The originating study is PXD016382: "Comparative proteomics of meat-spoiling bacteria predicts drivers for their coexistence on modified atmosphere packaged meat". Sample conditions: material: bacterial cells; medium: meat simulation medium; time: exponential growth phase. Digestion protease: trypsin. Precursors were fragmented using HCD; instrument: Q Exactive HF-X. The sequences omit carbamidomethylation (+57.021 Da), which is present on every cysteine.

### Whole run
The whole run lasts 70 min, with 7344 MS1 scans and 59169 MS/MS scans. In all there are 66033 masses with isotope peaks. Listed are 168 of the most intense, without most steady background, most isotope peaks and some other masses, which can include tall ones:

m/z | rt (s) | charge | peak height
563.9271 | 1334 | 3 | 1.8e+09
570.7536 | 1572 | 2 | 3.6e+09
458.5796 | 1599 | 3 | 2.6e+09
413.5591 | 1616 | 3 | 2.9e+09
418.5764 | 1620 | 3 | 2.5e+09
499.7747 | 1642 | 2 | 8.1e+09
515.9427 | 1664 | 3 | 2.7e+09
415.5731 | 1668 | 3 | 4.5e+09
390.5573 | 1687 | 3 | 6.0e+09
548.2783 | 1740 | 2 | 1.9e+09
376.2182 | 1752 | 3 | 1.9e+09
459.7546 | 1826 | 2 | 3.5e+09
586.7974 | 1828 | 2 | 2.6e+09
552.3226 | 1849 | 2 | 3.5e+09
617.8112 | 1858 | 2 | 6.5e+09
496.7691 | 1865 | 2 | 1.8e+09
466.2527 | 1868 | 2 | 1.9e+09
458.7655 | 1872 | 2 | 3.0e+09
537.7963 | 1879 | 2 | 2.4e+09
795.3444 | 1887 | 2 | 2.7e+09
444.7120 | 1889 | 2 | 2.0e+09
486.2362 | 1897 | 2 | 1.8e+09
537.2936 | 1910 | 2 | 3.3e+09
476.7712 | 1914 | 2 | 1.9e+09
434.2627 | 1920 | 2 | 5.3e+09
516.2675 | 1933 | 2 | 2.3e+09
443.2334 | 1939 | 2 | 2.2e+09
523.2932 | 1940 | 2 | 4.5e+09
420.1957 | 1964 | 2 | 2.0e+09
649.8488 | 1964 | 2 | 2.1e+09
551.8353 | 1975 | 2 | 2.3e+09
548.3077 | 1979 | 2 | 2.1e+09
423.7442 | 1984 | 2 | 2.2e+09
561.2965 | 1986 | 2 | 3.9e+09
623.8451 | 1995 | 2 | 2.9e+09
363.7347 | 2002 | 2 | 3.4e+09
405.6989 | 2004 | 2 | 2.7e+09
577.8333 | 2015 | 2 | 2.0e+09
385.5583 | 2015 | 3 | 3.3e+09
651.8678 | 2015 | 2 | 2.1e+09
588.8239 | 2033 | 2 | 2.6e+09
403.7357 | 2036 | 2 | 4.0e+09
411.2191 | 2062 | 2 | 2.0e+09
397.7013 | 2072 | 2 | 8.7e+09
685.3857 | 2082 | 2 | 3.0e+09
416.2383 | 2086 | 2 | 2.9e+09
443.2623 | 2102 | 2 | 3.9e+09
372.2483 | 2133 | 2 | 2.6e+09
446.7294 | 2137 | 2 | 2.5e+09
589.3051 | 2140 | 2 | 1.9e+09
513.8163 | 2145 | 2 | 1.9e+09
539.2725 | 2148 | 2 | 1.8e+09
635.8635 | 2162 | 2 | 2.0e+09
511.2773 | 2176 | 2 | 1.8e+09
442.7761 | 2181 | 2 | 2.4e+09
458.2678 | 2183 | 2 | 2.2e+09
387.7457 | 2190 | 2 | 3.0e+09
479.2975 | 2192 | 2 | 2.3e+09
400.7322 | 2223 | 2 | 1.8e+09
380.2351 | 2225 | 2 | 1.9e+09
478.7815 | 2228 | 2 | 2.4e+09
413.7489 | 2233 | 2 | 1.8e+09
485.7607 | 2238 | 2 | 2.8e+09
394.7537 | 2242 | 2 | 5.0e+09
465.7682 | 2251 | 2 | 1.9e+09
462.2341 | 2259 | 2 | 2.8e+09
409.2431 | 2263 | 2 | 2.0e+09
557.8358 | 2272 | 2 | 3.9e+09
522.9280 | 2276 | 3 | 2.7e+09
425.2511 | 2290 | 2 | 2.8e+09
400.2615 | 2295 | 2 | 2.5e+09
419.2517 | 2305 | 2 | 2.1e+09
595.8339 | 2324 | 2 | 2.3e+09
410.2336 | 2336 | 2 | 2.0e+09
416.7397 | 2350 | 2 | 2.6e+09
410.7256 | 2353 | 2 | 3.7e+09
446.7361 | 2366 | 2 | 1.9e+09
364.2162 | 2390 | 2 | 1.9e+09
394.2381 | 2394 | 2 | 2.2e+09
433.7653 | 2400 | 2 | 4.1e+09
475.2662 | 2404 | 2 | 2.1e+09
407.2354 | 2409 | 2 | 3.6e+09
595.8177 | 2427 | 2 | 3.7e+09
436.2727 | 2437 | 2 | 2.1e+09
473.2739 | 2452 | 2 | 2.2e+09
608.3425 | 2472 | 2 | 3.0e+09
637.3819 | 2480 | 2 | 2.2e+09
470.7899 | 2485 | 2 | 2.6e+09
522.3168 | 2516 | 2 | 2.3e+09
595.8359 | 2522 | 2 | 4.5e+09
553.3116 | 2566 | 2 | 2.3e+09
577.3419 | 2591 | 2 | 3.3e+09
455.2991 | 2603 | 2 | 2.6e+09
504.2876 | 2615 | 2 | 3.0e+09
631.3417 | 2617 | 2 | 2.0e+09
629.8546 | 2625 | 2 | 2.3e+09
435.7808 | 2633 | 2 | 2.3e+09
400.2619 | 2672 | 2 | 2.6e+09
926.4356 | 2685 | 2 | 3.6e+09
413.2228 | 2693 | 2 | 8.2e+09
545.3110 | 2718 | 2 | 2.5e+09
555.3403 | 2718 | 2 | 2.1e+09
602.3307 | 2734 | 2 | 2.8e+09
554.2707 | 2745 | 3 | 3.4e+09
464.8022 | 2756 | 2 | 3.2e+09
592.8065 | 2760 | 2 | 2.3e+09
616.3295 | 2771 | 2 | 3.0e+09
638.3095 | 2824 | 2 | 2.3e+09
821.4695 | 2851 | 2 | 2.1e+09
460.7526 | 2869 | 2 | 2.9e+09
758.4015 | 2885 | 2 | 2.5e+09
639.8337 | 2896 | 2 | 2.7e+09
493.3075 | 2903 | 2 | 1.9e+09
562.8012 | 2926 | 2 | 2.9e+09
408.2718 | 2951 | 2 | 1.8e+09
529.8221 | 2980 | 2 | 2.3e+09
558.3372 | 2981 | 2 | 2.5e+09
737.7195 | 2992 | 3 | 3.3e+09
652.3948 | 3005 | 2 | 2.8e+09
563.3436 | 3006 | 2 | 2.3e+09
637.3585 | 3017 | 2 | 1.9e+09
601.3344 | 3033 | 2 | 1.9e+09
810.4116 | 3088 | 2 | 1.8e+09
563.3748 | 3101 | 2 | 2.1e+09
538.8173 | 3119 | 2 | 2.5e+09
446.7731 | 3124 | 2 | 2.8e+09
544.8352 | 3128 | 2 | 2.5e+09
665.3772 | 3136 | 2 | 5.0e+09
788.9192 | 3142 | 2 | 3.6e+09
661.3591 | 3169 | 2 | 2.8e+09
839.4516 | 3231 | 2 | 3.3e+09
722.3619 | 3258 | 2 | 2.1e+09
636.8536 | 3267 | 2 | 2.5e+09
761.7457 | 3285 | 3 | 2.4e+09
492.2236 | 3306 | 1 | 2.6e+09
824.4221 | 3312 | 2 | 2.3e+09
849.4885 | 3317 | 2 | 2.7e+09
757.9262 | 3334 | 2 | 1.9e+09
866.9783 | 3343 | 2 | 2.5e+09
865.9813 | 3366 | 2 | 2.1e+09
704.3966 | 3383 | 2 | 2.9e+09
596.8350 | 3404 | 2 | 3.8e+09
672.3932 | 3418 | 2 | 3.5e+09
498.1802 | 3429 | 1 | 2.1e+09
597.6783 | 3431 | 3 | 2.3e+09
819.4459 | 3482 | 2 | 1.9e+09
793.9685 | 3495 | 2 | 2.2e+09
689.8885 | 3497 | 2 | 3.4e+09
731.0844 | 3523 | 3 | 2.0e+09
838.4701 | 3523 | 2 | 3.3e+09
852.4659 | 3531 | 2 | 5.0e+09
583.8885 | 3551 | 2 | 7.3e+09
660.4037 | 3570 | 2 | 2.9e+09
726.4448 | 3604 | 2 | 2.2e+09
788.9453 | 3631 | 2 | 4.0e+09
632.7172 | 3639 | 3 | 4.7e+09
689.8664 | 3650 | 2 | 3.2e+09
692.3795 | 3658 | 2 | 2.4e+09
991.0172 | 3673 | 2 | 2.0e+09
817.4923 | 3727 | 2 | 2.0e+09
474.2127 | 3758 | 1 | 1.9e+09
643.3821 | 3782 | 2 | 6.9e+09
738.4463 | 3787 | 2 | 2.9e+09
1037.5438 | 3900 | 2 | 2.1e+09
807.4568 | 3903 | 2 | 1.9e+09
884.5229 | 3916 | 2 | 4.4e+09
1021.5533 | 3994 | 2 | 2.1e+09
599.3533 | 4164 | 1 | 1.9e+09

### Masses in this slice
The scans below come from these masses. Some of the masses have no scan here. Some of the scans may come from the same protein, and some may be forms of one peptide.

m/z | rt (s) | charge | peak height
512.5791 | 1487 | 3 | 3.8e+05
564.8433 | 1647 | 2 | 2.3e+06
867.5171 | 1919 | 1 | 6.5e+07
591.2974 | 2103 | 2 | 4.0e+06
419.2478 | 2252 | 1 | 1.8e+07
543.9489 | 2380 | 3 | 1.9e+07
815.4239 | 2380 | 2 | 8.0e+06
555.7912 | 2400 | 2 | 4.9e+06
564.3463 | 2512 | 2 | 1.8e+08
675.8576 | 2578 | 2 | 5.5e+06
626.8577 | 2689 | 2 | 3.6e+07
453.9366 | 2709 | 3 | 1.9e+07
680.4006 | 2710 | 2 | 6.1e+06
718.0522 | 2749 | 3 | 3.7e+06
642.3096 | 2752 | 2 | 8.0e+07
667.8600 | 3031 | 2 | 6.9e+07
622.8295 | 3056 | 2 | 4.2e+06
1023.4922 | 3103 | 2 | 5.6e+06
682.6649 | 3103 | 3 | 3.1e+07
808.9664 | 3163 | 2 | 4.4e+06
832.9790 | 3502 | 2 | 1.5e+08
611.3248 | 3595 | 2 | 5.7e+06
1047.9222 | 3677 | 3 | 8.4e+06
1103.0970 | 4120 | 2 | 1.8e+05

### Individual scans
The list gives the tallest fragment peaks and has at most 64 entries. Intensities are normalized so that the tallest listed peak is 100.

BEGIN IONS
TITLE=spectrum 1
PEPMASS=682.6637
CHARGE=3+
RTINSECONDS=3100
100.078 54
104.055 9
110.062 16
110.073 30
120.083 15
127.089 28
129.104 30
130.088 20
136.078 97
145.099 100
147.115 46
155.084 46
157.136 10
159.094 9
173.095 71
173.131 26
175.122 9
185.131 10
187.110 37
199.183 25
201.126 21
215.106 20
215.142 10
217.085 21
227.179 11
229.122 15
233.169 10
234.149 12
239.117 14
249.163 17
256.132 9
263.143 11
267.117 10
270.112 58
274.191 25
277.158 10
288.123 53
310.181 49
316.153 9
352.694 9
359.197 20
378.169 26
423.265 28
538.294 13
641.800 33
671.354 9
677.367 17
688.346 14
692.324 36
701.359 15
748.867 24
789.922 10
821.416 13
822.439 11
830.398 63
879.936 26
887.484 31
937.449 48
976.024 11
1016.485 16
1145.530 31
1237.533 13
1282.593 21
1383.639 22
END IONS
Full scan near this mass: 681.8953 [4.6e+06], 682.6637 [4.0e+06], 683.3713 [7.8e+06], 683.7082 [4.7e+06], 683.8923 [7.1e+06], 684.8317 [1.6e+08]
Top hit: ATDVYLTHEEWYDLYK
ID confidence: very strong, 99%
Not ruled out: none
Source protein: Aldo/keto reductase (CNY62_04575, A0A1D2KM98)
Fragment assignments:
147.115: y1
310.181: y2
423.265: y3
538.294: y4
701.359: y5
1016.485: y7
1145.530: y8
1282.593: y9
641.800: y9++
1383.639: y10
692.324: y10++
748.867: y11++
830.398: y12++
879.936: y13++
937.449: y14++
173.095: b2
288.123: b3
129.104: y1-H2O
130.088: y1-NH3
155.084: b2-H2O
270.112: b3-H2O
145.099: a2
187.110: int. DV-CO
201.126: int. DL-CO
215.106: int. DV
215.142: int. LT
217.085: int. TD
229.122: int. DL
239.117: int. TH
249.163: int. YL-CO
263.143: int. VY
277.158: int. YL
316.153: int. TDV
378.169: int. DVY
110.073: immonium H
136.078: immonium Y
159.094: immonium W

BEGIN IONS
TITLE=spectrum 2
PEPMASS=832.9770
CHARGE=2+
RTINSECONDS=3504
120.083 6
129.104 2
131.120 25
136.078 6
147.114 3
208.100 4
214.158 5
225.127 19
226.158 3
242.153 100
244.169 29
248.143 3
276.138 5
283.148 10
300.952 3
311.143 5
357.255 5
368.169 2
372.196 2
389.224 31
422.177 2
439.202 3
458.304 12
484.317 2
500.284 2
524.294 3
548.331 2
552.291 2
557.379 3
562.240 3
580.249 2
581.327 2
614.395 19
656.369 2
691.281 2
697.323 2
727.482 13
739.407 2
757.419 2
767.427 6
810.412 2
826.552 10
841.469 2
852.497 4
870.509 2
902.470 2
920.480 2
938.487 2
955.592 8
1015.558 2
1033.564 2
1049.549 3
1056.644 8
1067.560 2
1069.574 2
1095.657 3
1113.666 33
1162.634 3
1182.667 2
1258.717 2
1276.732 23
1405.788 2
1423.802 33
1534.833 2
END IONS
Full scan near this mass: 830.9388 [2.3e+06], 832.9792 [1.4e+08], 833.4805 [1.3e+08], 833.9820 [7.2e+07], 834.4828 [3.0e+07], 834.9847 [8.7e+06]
Top hit: IQFYGTEVIGVTLPK
ID confidence: very strong, 99%
Not ruled out: none
Source protein: Elongation factor P (efp, A0A1D2LCJ3)
Fragment assignments:
147.114: y1
244.169: y2
357.255: y3
458.304: y4
557.379: y5
614.395: y6
727.482: y7
826.552: y8
955.592: y9
1056.644: y10
1113.666: y11
1276.732: y12
1423.802: y13
242.153: b2
389.224: b3
552.291: b4
129.104: y1-H2O
226.158: y2-H2O
1095.657: y11-H2O
548.331: y11-H2O++
1258.717: y12-H2O
1405.788: y13-H2O
1534.833: y14-NH3
767.427: y14-H2O++
225.127: b2-NH3
372.196: b3-NH3
214.158: a2
524.294: a4
248.143: int. QF-CO
276.138: int. QF
283.148: int. FY-CO
311.143: int. FY
368.169: int. FYG
439.202: int. QFY
120.083: immonium F
136.078: immonium Y

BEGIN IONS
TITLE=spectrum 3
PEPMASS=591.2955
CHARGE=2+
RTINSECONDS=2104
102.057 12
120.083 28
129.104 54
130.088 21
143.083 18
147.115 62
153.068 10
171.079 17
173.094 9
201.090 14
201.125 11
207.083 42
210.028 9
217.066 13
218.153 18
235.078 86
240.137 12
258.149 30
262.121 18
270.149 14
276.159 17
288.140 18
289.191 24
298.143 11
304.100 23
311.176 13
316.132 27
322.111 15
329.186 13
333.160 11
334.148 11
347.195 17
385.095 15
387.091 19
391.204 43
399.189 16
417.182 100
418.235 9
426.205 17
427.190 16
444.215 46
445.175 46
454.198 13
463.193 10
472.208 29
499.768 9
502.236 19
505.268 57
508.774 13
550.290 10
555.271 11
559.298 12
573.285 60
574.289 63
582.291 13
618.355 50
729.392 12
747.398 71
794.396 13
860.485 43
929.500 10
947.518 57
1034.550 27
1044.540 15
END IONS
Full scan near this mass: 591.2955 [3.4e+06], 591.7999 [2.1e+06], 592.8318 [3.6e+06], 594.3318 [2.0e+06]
Top hit: M(ox)SSLEISEAAK
ID confidence: very strong, 99%
Not ruled out: none
Source protein: Aldo/keto reductase (CNY62_04575, A0A1D2KM98)
Fragment assignments:
147.115: y1
218.153: y2
289.191: y3
418.235: y4
505.268: y5
618.355: y6
747.398: y7
860.485: y8
947.518: y9
1034.550: y10
235.078: b2
322.111: b3
129.104: y1-H2O
130.088: y1-NH3
201.125: y2-NH3
729.392: y7-H2O
929.500: y9-H2O
508.774: y10-H2O++
171.079: b2-CH4SO
217.066: b2-H2O
304.100: b3-H2O
417.182: b4-H2O
207.083: a2
559.298: prec-CH4SO++
582.291: prec-H2O++
143.083: int. AA
173.094: int. EA-CO
201.090: int. EA
102.057: immonium E

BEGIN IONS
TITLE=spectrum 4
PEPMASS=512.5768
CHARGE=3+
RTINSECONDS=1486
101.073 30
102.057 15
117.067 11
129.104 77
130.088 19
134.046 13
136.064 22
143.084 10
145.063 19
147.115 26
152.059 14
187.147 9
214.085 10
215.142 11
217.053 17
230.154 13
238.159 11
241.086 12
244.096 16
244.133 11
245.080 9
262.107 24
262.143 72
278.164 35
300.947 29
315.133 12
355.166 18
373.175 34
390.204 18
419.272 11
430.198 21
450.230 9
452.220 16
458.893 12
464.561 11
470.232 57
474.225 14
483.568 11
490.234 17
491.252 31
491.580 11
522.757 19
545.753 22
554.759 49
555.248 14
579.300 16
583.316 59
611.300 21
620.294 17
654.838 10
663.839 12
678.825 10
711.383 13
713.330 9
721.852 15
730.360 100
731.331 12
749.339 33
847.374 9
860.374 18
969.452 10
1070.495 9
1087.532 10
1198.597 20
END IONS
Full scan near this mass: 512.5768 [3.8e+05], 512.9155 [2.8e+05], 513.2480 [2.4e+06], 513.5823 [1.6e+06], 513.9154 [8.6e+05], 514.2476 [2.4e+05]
Top hit: SGST(-h2o)IETTM(ox)RPDDK
ID confidence: weak, 50%
Not ruled out: SGS(-h2o)TIETTM(ox)RPDDK - very weak, 35%
Source protein: Elongation factor P (efp, A0A1D2LCJ3)
Fragment assignments (top candidate):
147.115: y1
262.143: y2
474.225: y4
490.234: y8++
554.759: y9++
611.300: y10++
464.561: y12+++
483.568: y13+++
145.063: b2
315.133: b4
129.104: y1-H2O
130.088: y1-NH3
244.133: y2-H2O
522.757: y9-CH4SO++
545.753: y9-H2O++
579.300: y10-CH4SO++
214.085: b3-H2O
117.067: a2
102.057: immonium E

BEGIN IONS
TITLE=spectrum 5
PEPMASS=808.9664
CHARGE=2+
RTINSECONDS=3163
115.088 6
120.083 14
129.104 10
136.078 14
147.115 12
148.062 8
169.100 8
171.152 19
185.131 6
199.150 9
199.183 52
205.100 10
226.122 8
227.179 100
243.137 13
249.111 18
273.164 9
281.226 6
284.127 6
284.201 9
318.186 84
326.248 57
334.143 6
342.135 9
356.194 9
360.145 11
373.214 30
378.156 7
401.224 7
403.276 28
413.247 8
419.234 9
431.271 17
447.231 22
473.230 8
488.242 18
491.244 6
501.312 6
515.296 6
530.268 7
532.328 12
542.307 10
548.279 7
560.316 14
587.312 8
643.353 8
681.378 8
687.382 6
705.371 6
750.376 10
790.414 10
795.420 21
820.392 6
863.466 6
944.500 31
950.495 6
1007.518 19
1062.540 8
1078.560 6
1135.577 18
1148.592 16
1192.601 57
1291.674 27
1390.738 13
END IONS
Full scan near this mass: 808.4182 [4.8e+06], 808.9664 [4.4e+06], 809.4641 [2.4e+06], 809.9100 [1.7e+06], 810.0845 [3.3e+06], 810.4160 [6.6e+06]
Top hit: LIVVGGAGSLYVDPEK
ID confidence: strong, 90%
Not ruled out: none
Source protein: NAD(P)-dependent oxidoreductase (BTBSAS_10138, A0A1D2LC33)
Fragment assignments:
147.115: y1
373.214: y3
488.242: y4
587.312: y5
750.376: y6
863.466: y7
950.495: y8
1007.518: y9
1078.560: y10
1135.577: y11
1192.601: y12
1291.674: y13
1390.738: y14
227.179: b2
326.248: b3
129.104: y1-H2O
199.183: a2
342.135: int. DPE
136.078: immonium Y

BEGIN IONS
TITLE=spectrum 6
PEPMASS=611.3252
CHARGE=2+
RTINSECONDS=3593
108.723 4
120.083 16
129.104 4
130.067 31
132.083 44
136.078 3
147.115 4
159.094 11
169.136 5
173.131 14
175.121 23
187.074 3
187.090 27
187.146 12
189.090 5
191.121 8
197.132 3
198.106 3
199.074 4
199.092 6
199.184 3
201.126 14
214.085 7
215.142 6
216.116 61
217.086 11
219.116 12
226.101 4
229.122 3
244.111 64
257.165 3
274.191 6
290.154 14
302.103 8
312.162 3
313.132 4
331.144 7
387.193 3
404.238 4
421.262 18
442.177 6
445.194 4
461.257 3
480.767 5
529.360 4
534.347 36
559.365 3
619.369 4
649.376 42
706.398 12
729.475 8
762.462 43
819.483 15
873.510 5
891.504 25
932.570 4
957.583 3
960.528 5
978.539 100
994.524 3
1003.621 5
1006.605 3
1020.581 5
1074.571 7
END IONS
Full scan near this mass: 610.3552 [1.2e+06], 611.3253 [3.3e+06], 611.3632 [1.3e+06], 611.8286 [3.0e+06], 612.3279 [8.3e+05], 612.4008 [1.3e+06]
Top hit: GWSELDIFVR
ID confidence: very strong, 99%
Not ruled out: none
Source protein: Putative pyrophosphohydrolase (yvdC, A0A1D2KGV2)
Fragment assignments:
175.121: y1
274.191: y2
421.262: y3
534.347: y4
649.376: y5
762.462: y6
891.504: y7
978.539: y8
244.111: b2
331.144: b3
257.165: y2-NH3
404.238: y3-NH3
960.528: y8-H2O
480.767: y8-H2O++
226.101: b2-H2O
313.132: b3-H2O
442.177: b4-H2O
216.116: a2
189.090: int. SE-CO
199.074: int. SE-H2O
201.126: int. LD-CO
217.086: int. SE
229.122: int. LD
120.083: immonium F
159.094: immonium W

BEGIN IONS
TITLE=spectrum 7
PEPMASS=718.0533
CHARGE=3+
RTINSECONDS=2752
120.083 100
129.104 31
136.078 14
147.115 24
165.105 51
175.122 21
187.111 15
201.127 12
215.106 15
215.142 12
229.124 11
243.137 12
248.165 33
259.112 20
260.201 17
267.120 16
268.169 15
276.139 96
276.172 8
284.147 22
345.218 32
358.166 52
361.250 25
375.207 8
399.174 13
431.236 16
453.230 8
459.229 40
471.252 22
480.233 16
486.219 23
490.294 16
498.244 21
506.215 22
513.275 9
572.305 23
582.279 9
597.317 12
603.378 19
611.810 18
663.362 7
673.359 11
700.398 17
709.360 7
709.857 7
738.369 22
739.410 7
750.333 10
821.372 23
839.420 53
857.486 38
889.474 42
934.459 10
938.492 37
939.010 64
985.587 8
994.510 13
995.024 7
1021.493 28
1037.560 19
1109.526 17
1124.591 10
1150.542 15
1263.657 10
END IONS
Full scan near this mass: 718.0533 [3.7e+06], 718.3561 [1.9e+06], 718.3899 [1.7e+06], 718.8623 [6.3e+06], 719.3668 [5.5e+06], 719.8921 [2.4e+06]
Top hit: FQVGNELTMFKPGETKPTK
ID confidence: strong, 90%
Not ruled out: none
Source protein: Ribosome maturation factor RimM (rimM, A0A1D2JXD1)
Fragment assignments:
147.115: y1
248.165: y2
345.218: y3
857.486: y8
985.587: y9
889.474: y16++
939.010: y17++
276.139: b2
375.207: b3
129.104: y1-H2O
259.112: b2-NH3
1150.542: b10-NH3
994.510: b18-H2O++
513.275: int. PGETK
120.083: immonium F

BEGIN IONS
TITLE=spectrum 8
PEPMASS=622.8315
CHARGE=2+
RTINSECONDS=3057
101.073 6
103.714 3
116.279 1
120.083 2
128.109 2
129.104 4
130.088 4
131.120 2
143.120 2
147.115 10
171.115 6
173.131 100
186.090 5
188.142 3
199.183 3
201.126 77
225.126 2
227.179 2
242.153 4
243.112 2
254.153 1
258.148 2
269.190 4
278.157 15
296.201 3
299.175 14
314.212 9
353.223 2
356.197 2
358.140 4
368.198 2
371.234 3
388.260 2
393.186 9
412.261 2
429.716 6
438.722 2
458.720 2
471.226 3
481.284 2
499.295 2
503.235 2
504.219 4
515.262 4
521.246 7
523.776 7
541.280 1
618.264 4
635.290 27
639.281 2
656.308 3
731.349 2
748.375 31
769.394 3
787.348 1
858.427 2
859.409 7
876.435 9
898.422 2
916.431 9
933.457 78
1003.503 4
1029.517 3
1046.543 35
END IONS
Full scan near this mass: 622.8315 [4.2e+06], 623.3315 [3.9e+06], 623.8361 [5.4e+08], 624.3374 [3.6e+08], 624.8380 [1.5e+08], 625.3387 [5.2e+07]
Top hit: IQFMLNYSTK
ID confidence: weak, 40%
Not ruled out: none
Source protein: LysR family transcriptional regulator (BTBSAS_80106, A0A1D2LWC2), if the peptide is right
Fragment assignments:
147.115: y1
1003.503: y8
242.153: b2
130.088: y1-NH3
225.126: b2-NH3
503.235: b4-NH3
120.083: immonium F

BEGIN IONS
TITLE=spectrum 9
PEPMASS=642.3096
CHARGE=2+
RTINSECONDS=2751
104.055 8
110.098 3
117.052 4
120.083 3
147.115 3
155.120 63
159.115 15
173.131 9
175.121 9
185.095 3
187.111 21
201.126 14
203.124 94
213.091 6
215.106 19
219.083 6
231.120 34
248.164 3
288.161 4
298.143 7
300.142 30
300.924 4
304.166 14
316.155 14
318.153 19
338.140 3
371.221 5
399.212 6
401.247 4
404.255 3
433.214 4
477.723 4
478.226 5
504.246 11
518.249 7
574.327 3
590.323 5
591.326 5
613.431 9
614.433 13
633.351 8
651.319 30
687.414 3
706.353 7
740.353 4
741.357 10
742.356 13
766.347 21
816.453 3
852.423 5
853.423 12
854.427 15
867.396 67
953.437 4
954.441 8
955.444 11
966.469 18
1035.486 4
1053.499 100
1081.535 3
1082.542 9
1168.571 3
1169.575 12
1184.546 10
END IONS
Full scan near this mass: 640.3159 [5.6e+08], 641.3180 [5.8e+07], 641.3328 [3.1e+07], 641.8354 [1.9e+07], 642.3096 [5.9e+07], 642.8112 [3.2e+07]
Top hit: VMSVTDFAEER
ID confidence: very strong, 99%
Not ruled out: none
Source protein: Ribosome maturation factor RimM (rimM, A0A1D2JXD1)
Fragment assignments:
175.121: y1
304.166: y2
433.214: y3
504.246: y4
651.319: y5
766.347: y6
867.396: y7
966.469: y8
1053.499: y9
1184.546: y10
231.120: b2
318.153: b3
1035.486: y9-H2O
518.249: y9-H2O++
300.142: b3-H2O
399.212: b4-H2O
203.124: a2
159.115: int. SV-CO
187.111: int. SV
219.083: int. MS
288.161: int. SVT
104.055: immonium M
120.083: immonium F
Probably co-isolated: ISDIFDGEGVTK, charge 2, m/z 640.83; its peaks: y1 147.115, b2 201.126, y2 248.164, b3 316.155, y4 404.255, y6 590.323, y8 852.423

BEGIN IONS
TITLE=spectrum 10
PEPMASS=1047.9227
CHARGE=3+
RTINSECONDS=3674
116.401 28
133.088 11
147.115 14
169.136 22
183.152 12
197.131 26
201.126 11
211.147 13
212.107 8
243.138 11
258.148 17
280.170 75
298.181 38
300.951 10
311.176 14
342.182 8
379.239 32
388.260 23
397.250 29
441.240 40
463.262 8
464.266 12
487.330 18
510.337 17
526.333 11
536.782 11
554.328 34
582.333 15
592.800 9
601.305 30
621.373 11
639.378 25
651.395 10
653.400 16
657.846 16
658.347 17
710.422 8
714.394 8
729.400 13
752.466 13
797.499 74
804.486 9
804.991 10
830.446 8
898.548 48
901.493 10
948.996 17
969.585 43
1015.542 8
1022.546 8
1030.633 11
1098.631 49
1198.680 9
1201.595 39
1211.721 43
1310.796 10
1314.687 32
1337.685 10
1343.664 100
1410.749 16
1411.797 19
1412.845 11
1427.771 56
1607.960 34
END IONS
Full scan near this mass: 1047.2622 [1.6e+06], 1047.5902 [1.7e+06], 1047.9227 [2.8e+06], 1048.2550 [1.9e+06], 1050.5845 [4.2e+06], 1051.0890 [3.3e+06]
Top hit: not identified

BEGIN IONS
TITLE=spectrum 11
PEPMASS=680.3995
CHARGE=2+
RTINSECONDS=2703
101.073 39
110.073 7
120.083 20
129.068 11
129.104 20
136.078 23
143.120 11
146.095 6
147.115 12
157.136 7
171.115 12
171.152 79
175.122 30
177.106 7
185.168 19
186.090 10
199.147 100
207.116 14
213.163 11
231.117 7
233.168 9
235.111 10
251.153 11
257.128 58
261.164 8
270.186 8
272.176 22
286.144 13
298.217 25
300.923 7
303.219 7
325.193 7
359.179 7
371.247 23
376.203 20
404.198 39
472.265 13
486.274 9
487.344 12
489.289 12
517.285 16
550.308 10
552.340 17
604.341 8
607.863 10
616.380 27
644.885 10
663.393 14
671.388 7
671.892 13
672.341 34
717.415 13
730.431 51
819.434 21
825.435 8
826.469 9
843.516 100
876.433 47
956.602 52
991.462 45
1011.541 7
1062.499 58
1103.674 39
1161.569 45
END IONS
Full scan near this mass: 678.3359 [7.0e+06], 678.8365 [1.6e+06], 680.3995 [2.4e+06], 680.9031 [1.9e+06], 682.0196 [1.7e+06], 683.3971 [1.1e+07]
Top hit: AGQFILNEALKR
ID confidence: very strong, 99%
Not ruled out: none
Source protein: NAD(P)-dependent oxidoreductase (BTBSAS_10138, A0A1D2LC33)
Fragment assignments:
175.122: y1
303.219: y2
487.344: y4
730.431: y6
843.516: y7
956.602: y8
1103.674: y9
552.340: y9++
644.885: y11++
129.068: b2
257.128: b3
404.198: b4
517.285: b5
607.863: y10-NH3++
101.073: a2
376.203: a4
489.289: a5
671.892: prec-NH3++
120.083: immonium F

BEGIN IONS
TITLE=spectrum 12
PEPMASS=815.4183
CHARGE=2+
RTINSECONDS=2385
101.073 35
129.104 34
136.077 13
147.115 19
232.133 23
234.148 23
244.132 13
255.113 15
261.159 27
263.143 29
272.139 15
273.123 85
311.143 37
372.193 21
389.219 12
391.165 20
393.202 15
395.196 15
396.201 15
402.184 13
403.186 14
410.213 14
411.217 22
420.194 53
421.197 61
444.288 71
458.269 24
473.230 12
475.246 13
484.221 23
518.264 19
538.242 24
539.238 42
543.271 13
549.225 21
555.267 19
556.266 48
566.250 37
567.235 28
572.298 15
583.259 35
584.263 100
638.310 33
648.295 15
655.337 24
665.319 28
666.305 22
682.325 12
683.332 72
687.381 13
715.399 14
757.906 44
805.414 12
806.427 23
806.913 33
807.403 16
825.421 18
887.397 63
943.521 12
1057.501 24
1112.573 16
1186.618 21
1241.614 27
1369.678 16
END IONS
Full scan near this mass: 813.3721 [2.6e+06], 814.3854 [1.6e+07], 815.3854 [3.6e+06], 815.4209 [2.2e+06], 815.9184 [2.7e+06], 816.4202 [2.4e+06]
Top hit: DRPDEIVTSVEQNK
ID confidence: very strong, 99%
Not ruled out: none
Source protein: Putative pyrophosphohydrolase (yvdC, A0A1D2KGV2)
Fragment assignments:
147.115: y1
261.159: y2
389.219: y3
518.264: y4
805.414: y7
757.906: y13++
272.139: b2
484.221: b4
825.421: b7
1112.573: b10
1241.614: b11
1369.678: b12
129.104: y1-H2O
244.132: y2-NH3
372.193: y3-NH3
255.113: b2-NH3
807.403: b7-H2O
101.073: immonium Q

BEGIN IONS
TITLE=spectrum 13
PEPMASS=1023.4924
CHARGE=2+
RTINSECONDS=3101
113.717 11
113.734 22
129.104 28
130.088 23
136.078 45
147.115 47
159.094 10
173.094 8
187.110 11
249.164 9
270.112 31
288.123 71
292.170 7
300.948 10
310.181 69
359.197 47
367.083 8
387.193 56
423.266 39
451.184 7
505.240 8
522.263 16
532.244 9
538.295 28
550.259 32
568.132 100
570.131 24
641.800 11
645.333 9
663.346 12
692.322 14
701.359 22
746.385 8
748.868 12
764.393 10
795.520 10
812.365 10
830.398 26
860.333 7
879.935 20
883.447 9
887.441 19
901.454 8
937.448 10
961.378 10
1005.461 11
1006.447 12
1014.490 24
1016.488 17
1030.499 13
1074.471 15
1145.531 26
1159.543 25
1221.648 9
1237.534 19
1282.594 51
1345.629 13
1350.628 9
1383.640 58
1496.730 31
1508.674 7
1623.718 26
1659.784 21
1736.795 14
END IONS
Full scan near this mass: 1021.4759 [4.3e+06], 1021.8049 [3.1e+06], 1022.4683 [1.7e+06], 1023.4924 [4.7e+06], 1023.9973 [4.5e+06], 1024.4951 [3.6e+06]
The same neutral mass as scan 1, in a different charge state and at about the same time. Recurring here: that scan's y9, y9++, y10, y10++, y11++, y12++, y13++ and y14++.
Top hit: ATDVYLTHEEWYDLYK
ID confidence: very strong, 99%
Not ruled out: none
Source protein: Aldo/keto reductase (CNY62_04575, A0A1D2KM98)
Fragment assignments:
147.115: y1
310.181: y2
423.266: y3
538.295: y4
701.359: y5
887.441: y6
1016.488: y7
1145.531: y8
1282.594: y9
641.800: y9++
1383.640: y10
692.322: y10++
1496.730: y11
748.868: y11++
1659.784: y12
830.398: y12++
879.935: y13++
937.448: y14++
173.094: b2
288.123: b3
387.193: b4
550.259: b5
663.346: b6
764.393: b7
901.454: b8
1030.499: b9
1159.543: b10
1345.629: b11
1623.718: b13
812.365: b13++
1736.795: b14
129.104: y1-H2O
130.088: y1-NH3
292.170: y2-H2O
270.112: b3-H2O
532.244: b5-H2O
645.333: b6-H2O
746.385: b7-H2O
883.447: b8-H2O
359.197: a4
522.263: a5
1014.490: prec-H2O++
136.078: immonium Y
159.094: immonium W

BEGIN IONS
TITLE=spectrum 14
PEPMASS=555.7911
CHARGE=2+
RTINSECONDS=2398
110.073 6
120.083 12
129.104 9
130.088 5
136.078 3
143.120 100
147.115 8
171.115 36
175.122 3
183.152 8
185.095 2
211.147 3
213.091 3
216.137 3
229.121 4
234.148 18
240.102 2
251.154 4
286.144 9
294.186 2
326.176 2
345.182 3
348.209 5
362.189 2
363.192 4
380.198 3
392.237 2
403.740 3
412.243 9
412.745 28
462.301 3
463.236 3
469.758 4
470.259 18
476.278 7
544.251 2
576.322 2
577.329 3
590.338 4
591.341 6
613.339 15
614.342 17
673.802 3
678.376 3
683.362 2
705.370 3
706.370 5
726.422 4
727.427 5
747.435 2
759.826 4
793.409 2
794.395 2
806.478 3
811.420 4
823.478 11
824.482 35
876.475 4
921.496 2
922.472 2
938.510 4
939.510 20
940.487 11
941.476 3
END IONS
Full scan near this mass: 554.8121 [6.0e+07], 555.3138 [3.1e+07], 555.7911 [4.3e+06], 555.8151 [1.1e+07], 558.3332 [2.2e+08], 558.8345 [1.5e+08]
Top hit: AVEQQNFFK
ID confidence: very strong, 98%
Not ruled out: none
Source protein: LD-carboxypeptidase (CNY62_07955, A0A1D2LEM5)
Fragment assignments:
147.115: y1
294.186: y2
683.362: y5
811.420: y6
171.115: b2
129.104: y1-H2O
130.088: y1-NH3
794.395: y6-NH3
143.120: a2
120.083: immonium F
Probably co-isolated: GIDPIHLESK, charge 2, m/z 554.81; its peaks: y2 234.148, b3 286.144, y3 363.192, y4 476.278, y5 613.339, y6 726.422, y7 823.478, y8 938.510

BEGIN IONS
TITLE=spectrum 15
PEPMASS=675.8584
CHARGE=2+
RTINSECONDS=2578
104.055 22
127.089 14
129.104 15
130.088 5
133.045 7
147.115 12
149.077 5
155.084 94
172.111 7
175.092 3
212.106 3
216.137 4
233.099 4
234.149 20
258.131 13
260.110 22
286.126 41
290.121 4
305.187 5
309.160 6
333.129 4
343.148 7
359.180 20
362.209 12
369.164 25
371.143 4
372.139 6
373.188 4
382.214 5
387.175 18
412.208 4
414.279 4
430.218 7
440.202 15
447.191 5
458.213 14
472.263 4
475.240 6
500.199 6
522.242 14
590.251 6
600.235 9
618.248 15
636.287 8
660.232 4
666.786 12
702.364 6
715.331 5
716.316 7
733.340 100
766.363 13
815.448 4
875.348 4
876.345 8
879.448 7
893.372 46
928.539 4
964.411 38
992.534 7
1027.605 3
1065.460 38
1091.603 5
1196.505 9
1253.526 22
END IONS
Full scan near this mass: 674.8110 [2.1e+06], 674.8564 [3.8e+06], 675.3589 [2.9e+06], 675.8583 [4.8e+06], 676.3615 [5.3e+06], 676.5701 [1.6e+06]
Top hit: MQVLLGSM(ox)NVSR
ID confidence: strong, 90%
Not ruled out: none
Source protein: Aldo/keto reductase (CNY62_04575, A0A1D2KM98)
Fragment assignments:
766.363: y7
879.448: y8
992.534: y9
1091.603: y10
260.110: b2
359.180: b3
472.263: b4
702.364: y7-CH4SO
815.448: y8-CH4SO
928.539: y9-CH4SO
1027.605: y10-CH4SO
104.055: immonium M

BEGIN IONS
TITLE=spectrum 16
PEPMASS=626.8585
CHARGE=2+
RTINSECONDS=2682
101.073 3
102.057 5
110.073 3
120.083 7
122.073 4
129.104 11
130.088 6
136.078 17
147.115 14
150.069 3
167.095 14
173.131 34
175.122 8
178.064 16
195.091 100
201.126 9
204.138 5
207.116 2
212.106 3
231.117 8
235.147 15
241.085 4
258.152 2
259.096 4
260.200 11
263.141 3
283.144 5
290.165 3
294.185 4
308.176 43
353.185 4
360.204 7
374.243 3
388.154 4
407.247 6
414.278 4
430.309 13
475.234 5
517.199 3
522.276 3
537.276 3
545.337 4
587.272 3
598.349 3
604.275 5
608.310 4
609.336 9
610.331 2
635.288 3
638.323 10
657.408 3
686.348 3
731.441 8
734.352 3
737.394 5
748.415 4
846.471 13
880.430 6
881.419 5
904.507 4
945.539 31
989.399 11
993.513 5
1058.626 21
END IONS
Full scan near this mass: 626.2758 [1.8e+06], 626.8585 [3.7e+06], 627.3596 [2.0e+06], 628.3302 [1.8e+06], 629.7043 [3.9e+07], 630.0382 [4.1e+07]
Top hit: GHIVDSVDGILK
ID confidence: very strong, 99%
Not ruled out: none
Source protein: Aldo/keto reductase (CNY62_04575, A0A1D2KM98)
Fragment assignments:
147.115: y1
260.200: y2
430.309: y4
545.337: y5
731.441: y7
846.471: y8
945.539: y9
1058.626: y10
598.349: y11++
195.091: b2
308.176: b3
407.247: b4
522.276: b5
880.430: b9
993.513: b10
129.104: y1-H2O
130.088: y1-NH3
290.165: b3-H2O
167.095: a2
110.073: immonium H

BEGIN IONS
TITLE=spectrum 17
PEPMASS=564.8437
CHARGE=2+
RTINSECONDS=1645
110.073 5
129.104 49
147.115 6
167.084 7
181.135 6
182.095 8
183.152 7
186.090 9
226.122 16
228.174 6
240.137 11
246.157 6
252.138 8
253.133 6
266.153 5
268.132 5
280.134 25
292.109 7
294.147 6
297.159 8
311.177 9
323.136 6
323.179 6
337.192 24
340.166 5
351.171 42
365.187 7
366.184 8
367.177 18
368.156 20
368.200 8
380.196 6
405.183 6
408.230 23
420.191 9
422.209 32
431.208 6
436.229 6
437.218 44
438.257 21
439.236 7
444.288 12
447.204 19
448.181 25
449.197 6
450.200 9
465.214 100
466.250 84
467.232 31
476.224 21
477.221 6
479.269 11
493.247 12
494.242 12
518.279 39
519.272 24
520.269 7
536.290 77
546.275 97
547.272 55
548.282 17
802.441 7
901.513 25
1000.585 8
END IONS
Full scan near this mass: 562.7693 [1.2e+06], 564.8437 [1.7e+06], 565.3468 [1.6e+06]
Top hit: KVVETQPSIK
ID confidence: strong, 85%
Not ruled out: none
Source protein: Elongation factor P (efp, A0A1D2LCJ3)
Fragment assignments:
147.115: y1
444.288: y4
802.441: y7
901.513: y8
1000.585: y9
228.174: b2
129.104: y1-H2O

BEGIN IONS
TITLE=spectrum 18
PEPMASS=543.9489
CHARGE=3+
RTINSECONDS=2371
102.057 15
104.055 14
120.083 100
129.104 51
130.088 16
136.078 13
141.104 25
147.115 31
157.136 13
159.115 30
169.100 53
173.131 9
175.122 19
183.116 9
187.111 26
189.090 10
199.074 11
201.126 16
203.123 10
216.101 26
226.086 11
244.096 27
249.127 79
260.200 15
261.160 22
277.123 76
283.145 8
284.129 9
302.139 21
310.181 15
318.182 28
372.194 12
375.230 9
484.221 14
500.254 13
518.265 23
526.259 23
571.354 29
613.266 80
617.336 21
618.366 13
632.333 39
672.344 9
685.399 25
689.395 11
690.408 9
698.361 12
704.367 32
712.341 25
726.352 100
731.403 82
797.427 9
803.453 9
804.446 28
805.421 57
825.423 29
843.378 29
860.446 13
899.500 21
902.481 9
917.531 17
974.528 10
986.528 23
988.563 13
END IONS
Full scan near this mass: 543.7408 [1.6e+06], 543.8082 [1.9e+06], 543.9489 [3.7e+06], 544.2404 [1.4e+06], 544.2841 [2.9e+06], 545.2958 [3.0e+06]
Same neutral mass as scan 12, at another charge and at about the same time. The peaks in common include scan 12's b4, b7, y1, y2, y4 and y7.
Top hit: DRPDEIVTSVEQNK
ID confidence: very strong, 99%
Not ruled out: none
Source protein: Putative pyrophosphohydrolase (yvdC, A0A1D2KGV2)
Fragment assignments:
147.115: y1
261.160: y2
518.265: y4
617.336: y5
704.367: y6
805.421: y7
484.221: b4
613.266: b5
726.352: b6
825.423: b7
129.104: y1-H2O
130.088: y1-NH3
372.194: y3-NH3
500.254: y4-H2O
698.361: a6
797.427: a7
102.057: immonium E
Probably co-isolated: VSDVNPVDLK, charge 2, m/z 543.31; its peaks: b2 187.111, y2 260.200, b3 302.139, y3 375.230, y5 571.354, y6 685.399, y8 899.500, y9 986.528

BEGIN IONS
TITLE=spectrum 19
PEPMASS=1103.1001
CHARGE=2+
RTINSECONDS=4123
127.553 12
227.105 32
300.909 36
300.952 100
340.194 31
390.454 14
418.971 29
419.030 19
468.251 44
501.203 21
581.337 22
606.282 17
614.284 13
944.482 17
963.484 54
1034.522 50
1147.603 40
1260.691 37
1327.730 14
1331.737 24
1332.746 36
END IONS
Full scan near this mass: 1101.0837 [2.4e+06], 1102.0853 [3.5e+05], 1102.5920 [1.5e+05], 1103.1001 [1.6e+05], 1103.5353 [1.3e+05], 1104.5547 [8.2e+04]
Top hit: EYPELQLAIIAPFIEQDSK with an M+1 precursor
ID confidence: strong, 90%
Not ruled out: none
Source protein: UPF0398 protein CNY62_10740 (CNY62_10740, A0A291KIC0)
Fragment assignments:
606.282: y5
963.484: y8
1034.522: y9
1147.603: y10
1260.691: y11
1331.737: y12
944.482: b8
501.203: b4-H2O
614.284: b5-H2O
227.105: int. PE
468.251: int. PELQ
581.337: int. PELQL
1332.746: y12 isotope

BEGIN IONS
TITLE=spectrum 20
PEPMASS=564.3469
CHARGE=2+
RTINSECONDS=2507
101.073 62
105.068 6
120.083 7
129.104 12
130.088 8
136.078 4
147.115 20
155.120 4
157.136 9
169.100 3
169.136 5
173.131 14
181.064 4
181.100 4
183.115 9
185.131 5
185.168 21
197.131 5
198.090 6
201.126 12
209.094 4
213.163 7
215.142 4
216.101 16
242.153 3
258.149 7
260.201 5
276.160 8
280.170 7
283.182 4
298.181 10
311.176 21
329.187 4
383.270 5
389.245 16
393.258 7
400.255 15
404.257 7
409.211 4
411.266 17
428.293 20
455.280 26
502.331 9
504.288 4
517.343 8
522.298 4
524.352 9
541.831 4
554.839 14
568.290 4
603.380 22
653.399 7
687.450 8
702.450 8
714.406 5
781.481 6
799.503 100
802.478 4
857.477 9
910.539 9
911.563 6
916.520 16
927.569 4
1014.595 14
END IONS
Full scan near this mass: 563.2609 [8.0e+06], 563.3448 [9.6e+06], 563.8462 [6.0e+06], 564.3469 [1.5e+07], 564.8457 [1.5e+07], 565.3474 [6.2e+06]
Top hit: ISQPVTIIEK
ID confidence: very strong, 99%
Not ruled out: none
Source protein: NAD(P)-dependent oxidoreductase (BTBSAS_10138, A0A1D2LC33)
Fragment assignments:
147.115: y1
276.160: y2
389.245: y3
502.331: y4
603.380: y5
702.450: y6
799.503: y7
400.255: y7++
927.569: y8
1014.595: y9
201.126: b2
329.187: b3
129.104: y1-H2O
130.088: y1-NH3
258.149: y2-H2O
910.539: y8-NH3
455.280: y8-H2O++
183.115: b2-H2O
311.176: b3-H2O
409.211: b4-NH3
173.131: a2
169.136: int. PV-CO
197.131: int. PV
198.090: int. SQ-H2O
215.142: int. TI
216.101: int. SQ
280.170: int. PVT-H2O
298.181: int. PVT
411.266: int. PVTI
524.352: int. PVTII
653.399: int. PVTIIE
101.073: immonium Q

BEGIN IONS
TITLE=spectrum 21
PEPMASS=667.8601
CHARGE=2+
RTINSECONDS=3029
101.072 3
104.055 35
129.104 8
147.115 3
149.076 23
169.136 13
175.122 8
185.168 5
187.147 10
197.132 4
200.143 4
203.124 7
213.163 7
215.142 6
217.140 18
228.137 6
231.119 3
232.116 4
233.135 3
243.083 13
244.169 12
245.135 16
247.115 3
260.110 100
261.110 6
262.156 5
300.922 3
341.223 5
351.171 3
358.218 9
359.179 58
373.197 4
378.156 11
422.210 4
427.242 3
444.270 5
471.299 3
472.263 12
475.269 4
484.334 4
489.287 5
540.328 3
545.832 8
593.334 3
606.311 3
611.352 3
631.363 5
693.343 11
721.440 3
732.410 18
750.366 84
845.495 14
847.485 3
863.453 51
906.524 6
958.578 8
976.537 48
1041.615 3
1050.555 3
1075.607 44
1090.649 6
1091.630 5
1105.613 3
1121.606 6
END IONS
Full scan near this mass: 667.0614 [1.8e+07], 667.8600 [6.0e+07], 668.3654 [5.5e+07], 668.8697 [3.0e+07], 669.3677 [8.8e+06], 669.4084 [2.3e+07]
Against scan 15, this peptide measures about 16.00 Da lighter. The peaks in common include scan 15's b2, b3 and b4. Shifted by that mass: that scan's y7 to 750.366, y8 to 863.453, y9 to 976.537, y10 to 1075.607.
Top hit: MQVLLGSMNVSR
ID confidence: very strong, 99%
Not ruled out: none
Source protein: Aldo/keto reductase (CNY62_04575, A0A1D2KM98)
Fragment assignments:
175.122: y1
262.156: y2
475.269: y4
606.311: y5
693.343: y6
750.366: y7
863.453: y8
976.537: y9
1075.607: y10
260.110: b2
359.179: b3
472.263: b4
593.334: y11-H2O++
243.083: b2-NH3
232.116: a2
444.270: a4
185.168: int. VL-CO
200.143: int. QV-CO
213.163: int. VL
228.137: int. QV
341.223: int. QVL
101.072: immonium Q
104.055: immonium M

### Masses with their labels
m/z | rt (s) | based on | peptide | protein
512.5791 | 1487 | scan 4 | SGST(-h2o)IETTM(ox)RPDDK (site uncertain) | efp
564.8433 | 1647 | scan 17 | KVVETQPSIK | efp
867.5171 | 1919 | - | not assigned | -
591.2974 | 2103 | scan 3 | M(ox)SSLEISEAAK | Aldo/keto reductase (A0A1D2KM98)
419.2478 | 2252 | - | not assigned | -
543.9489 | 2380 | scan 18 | DRPDEIVTSVEQNK | yvdC
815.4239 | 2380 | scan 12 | DRPDEIVTSVEQNK | yvdC
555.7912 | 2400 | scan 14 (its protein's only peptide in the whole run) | AVEQQNFFK | LD-carboxypeptidase (A0A1D2LEM5) (rests on one peptide)
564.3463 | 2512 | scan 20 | ISQPVTIIEK | NAD(P)-dependent oxidoreductase (A0A1D2LC33)
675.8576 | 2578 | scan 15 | MQVLLGSM(ox)NVSR | Aldo/keto reductase (A0A1D2KM98)
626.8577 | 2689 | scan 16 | GHIVDSVDGILK | Aldo/keto reductase (A0A1D2KM98)
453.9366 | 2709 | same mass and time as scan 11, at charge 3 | AGQFILNEALKR | NAD(P)-dependent oxidoreductase (A0A1D2LC33)
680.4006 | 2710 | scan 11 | AGQFILNEALKR | NAD(P)-dependent oxidoreductase (A0A1D2LC33)
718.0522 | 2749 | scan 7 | FQVGNELTMFKPGETKPTK | rimM
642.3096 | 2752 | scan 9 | VMSVTDFAEER | rimM
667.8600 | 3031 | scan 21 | MQVLLGSMNVSR | Aldo/keto reductase (A0A1D2KM98)
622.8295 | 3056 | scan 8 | IQFMLNYSTK (only a guess) | LysR family transcriptional regulator (A0A1D2LWC2), if the peptide is right
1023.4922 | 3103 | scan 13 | ATDVYLTHEEWYDLYK | Aldo/keto reductase (A0A1D2KM98)
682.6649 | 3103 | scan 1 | ATDVYLTHEEWYDLYK | Aldo/keto reductase (A0A1D2KM98)
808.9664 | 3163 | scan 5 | LIVVGGAGSLYVDPEK | NAD(P)-dependent oxidoreductase (A0A1D2LC33)
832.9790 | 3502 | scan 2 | IQFYGTEVIGVTLPK | efp
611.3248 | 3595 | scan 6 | GWSELDIFVR | yvdC
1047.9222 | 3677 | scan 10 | not assigned | -
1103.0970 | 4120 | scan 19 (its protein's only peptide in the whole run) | EYPELQLAIIAPFIEQDSK with an M+1 precursor | UPF0398 protein CNY62_10740 (A0A291KIC0) (rests on one peptide)

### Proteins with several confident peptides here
- Scans 1, 3, 13, 15, 16 and 21: 4 peptides of Aldo/keto reductase (CNY62_04575, A0A1D2KM98). These scans cover residues 23-33, 93-104, 264-275 and 282-297 of its 304 residues.
- Scans 2, 4 and 17: 3 peptides of Elongation factor P (efp, A0A1D2LCJ3). These scans cover residues 46-59, 113-127 and 132-141 of its 187 residues.
- Scans 5, 11 and 20: 3 peptides of NAD(P)-dependent oxidoreductase (BTBSAS_10138, A0A1D2LC33). These scans cover residues 12-23, 37-46 and 94-109 of its 210 residues.
- Scans 6, 12 and 18: 2 peptides of Putative pyrophosphohydrolase (yvdC, A0A1D2KGV2). These scans cover residues 18-27 and 50-63 of its 107 residues.
- Scans 7 and 9: 2 peptides of Ribosome maturation factor RimM (rimM, A0A1D2JXD1). These scans cover residues 22-51 of its 172 residues.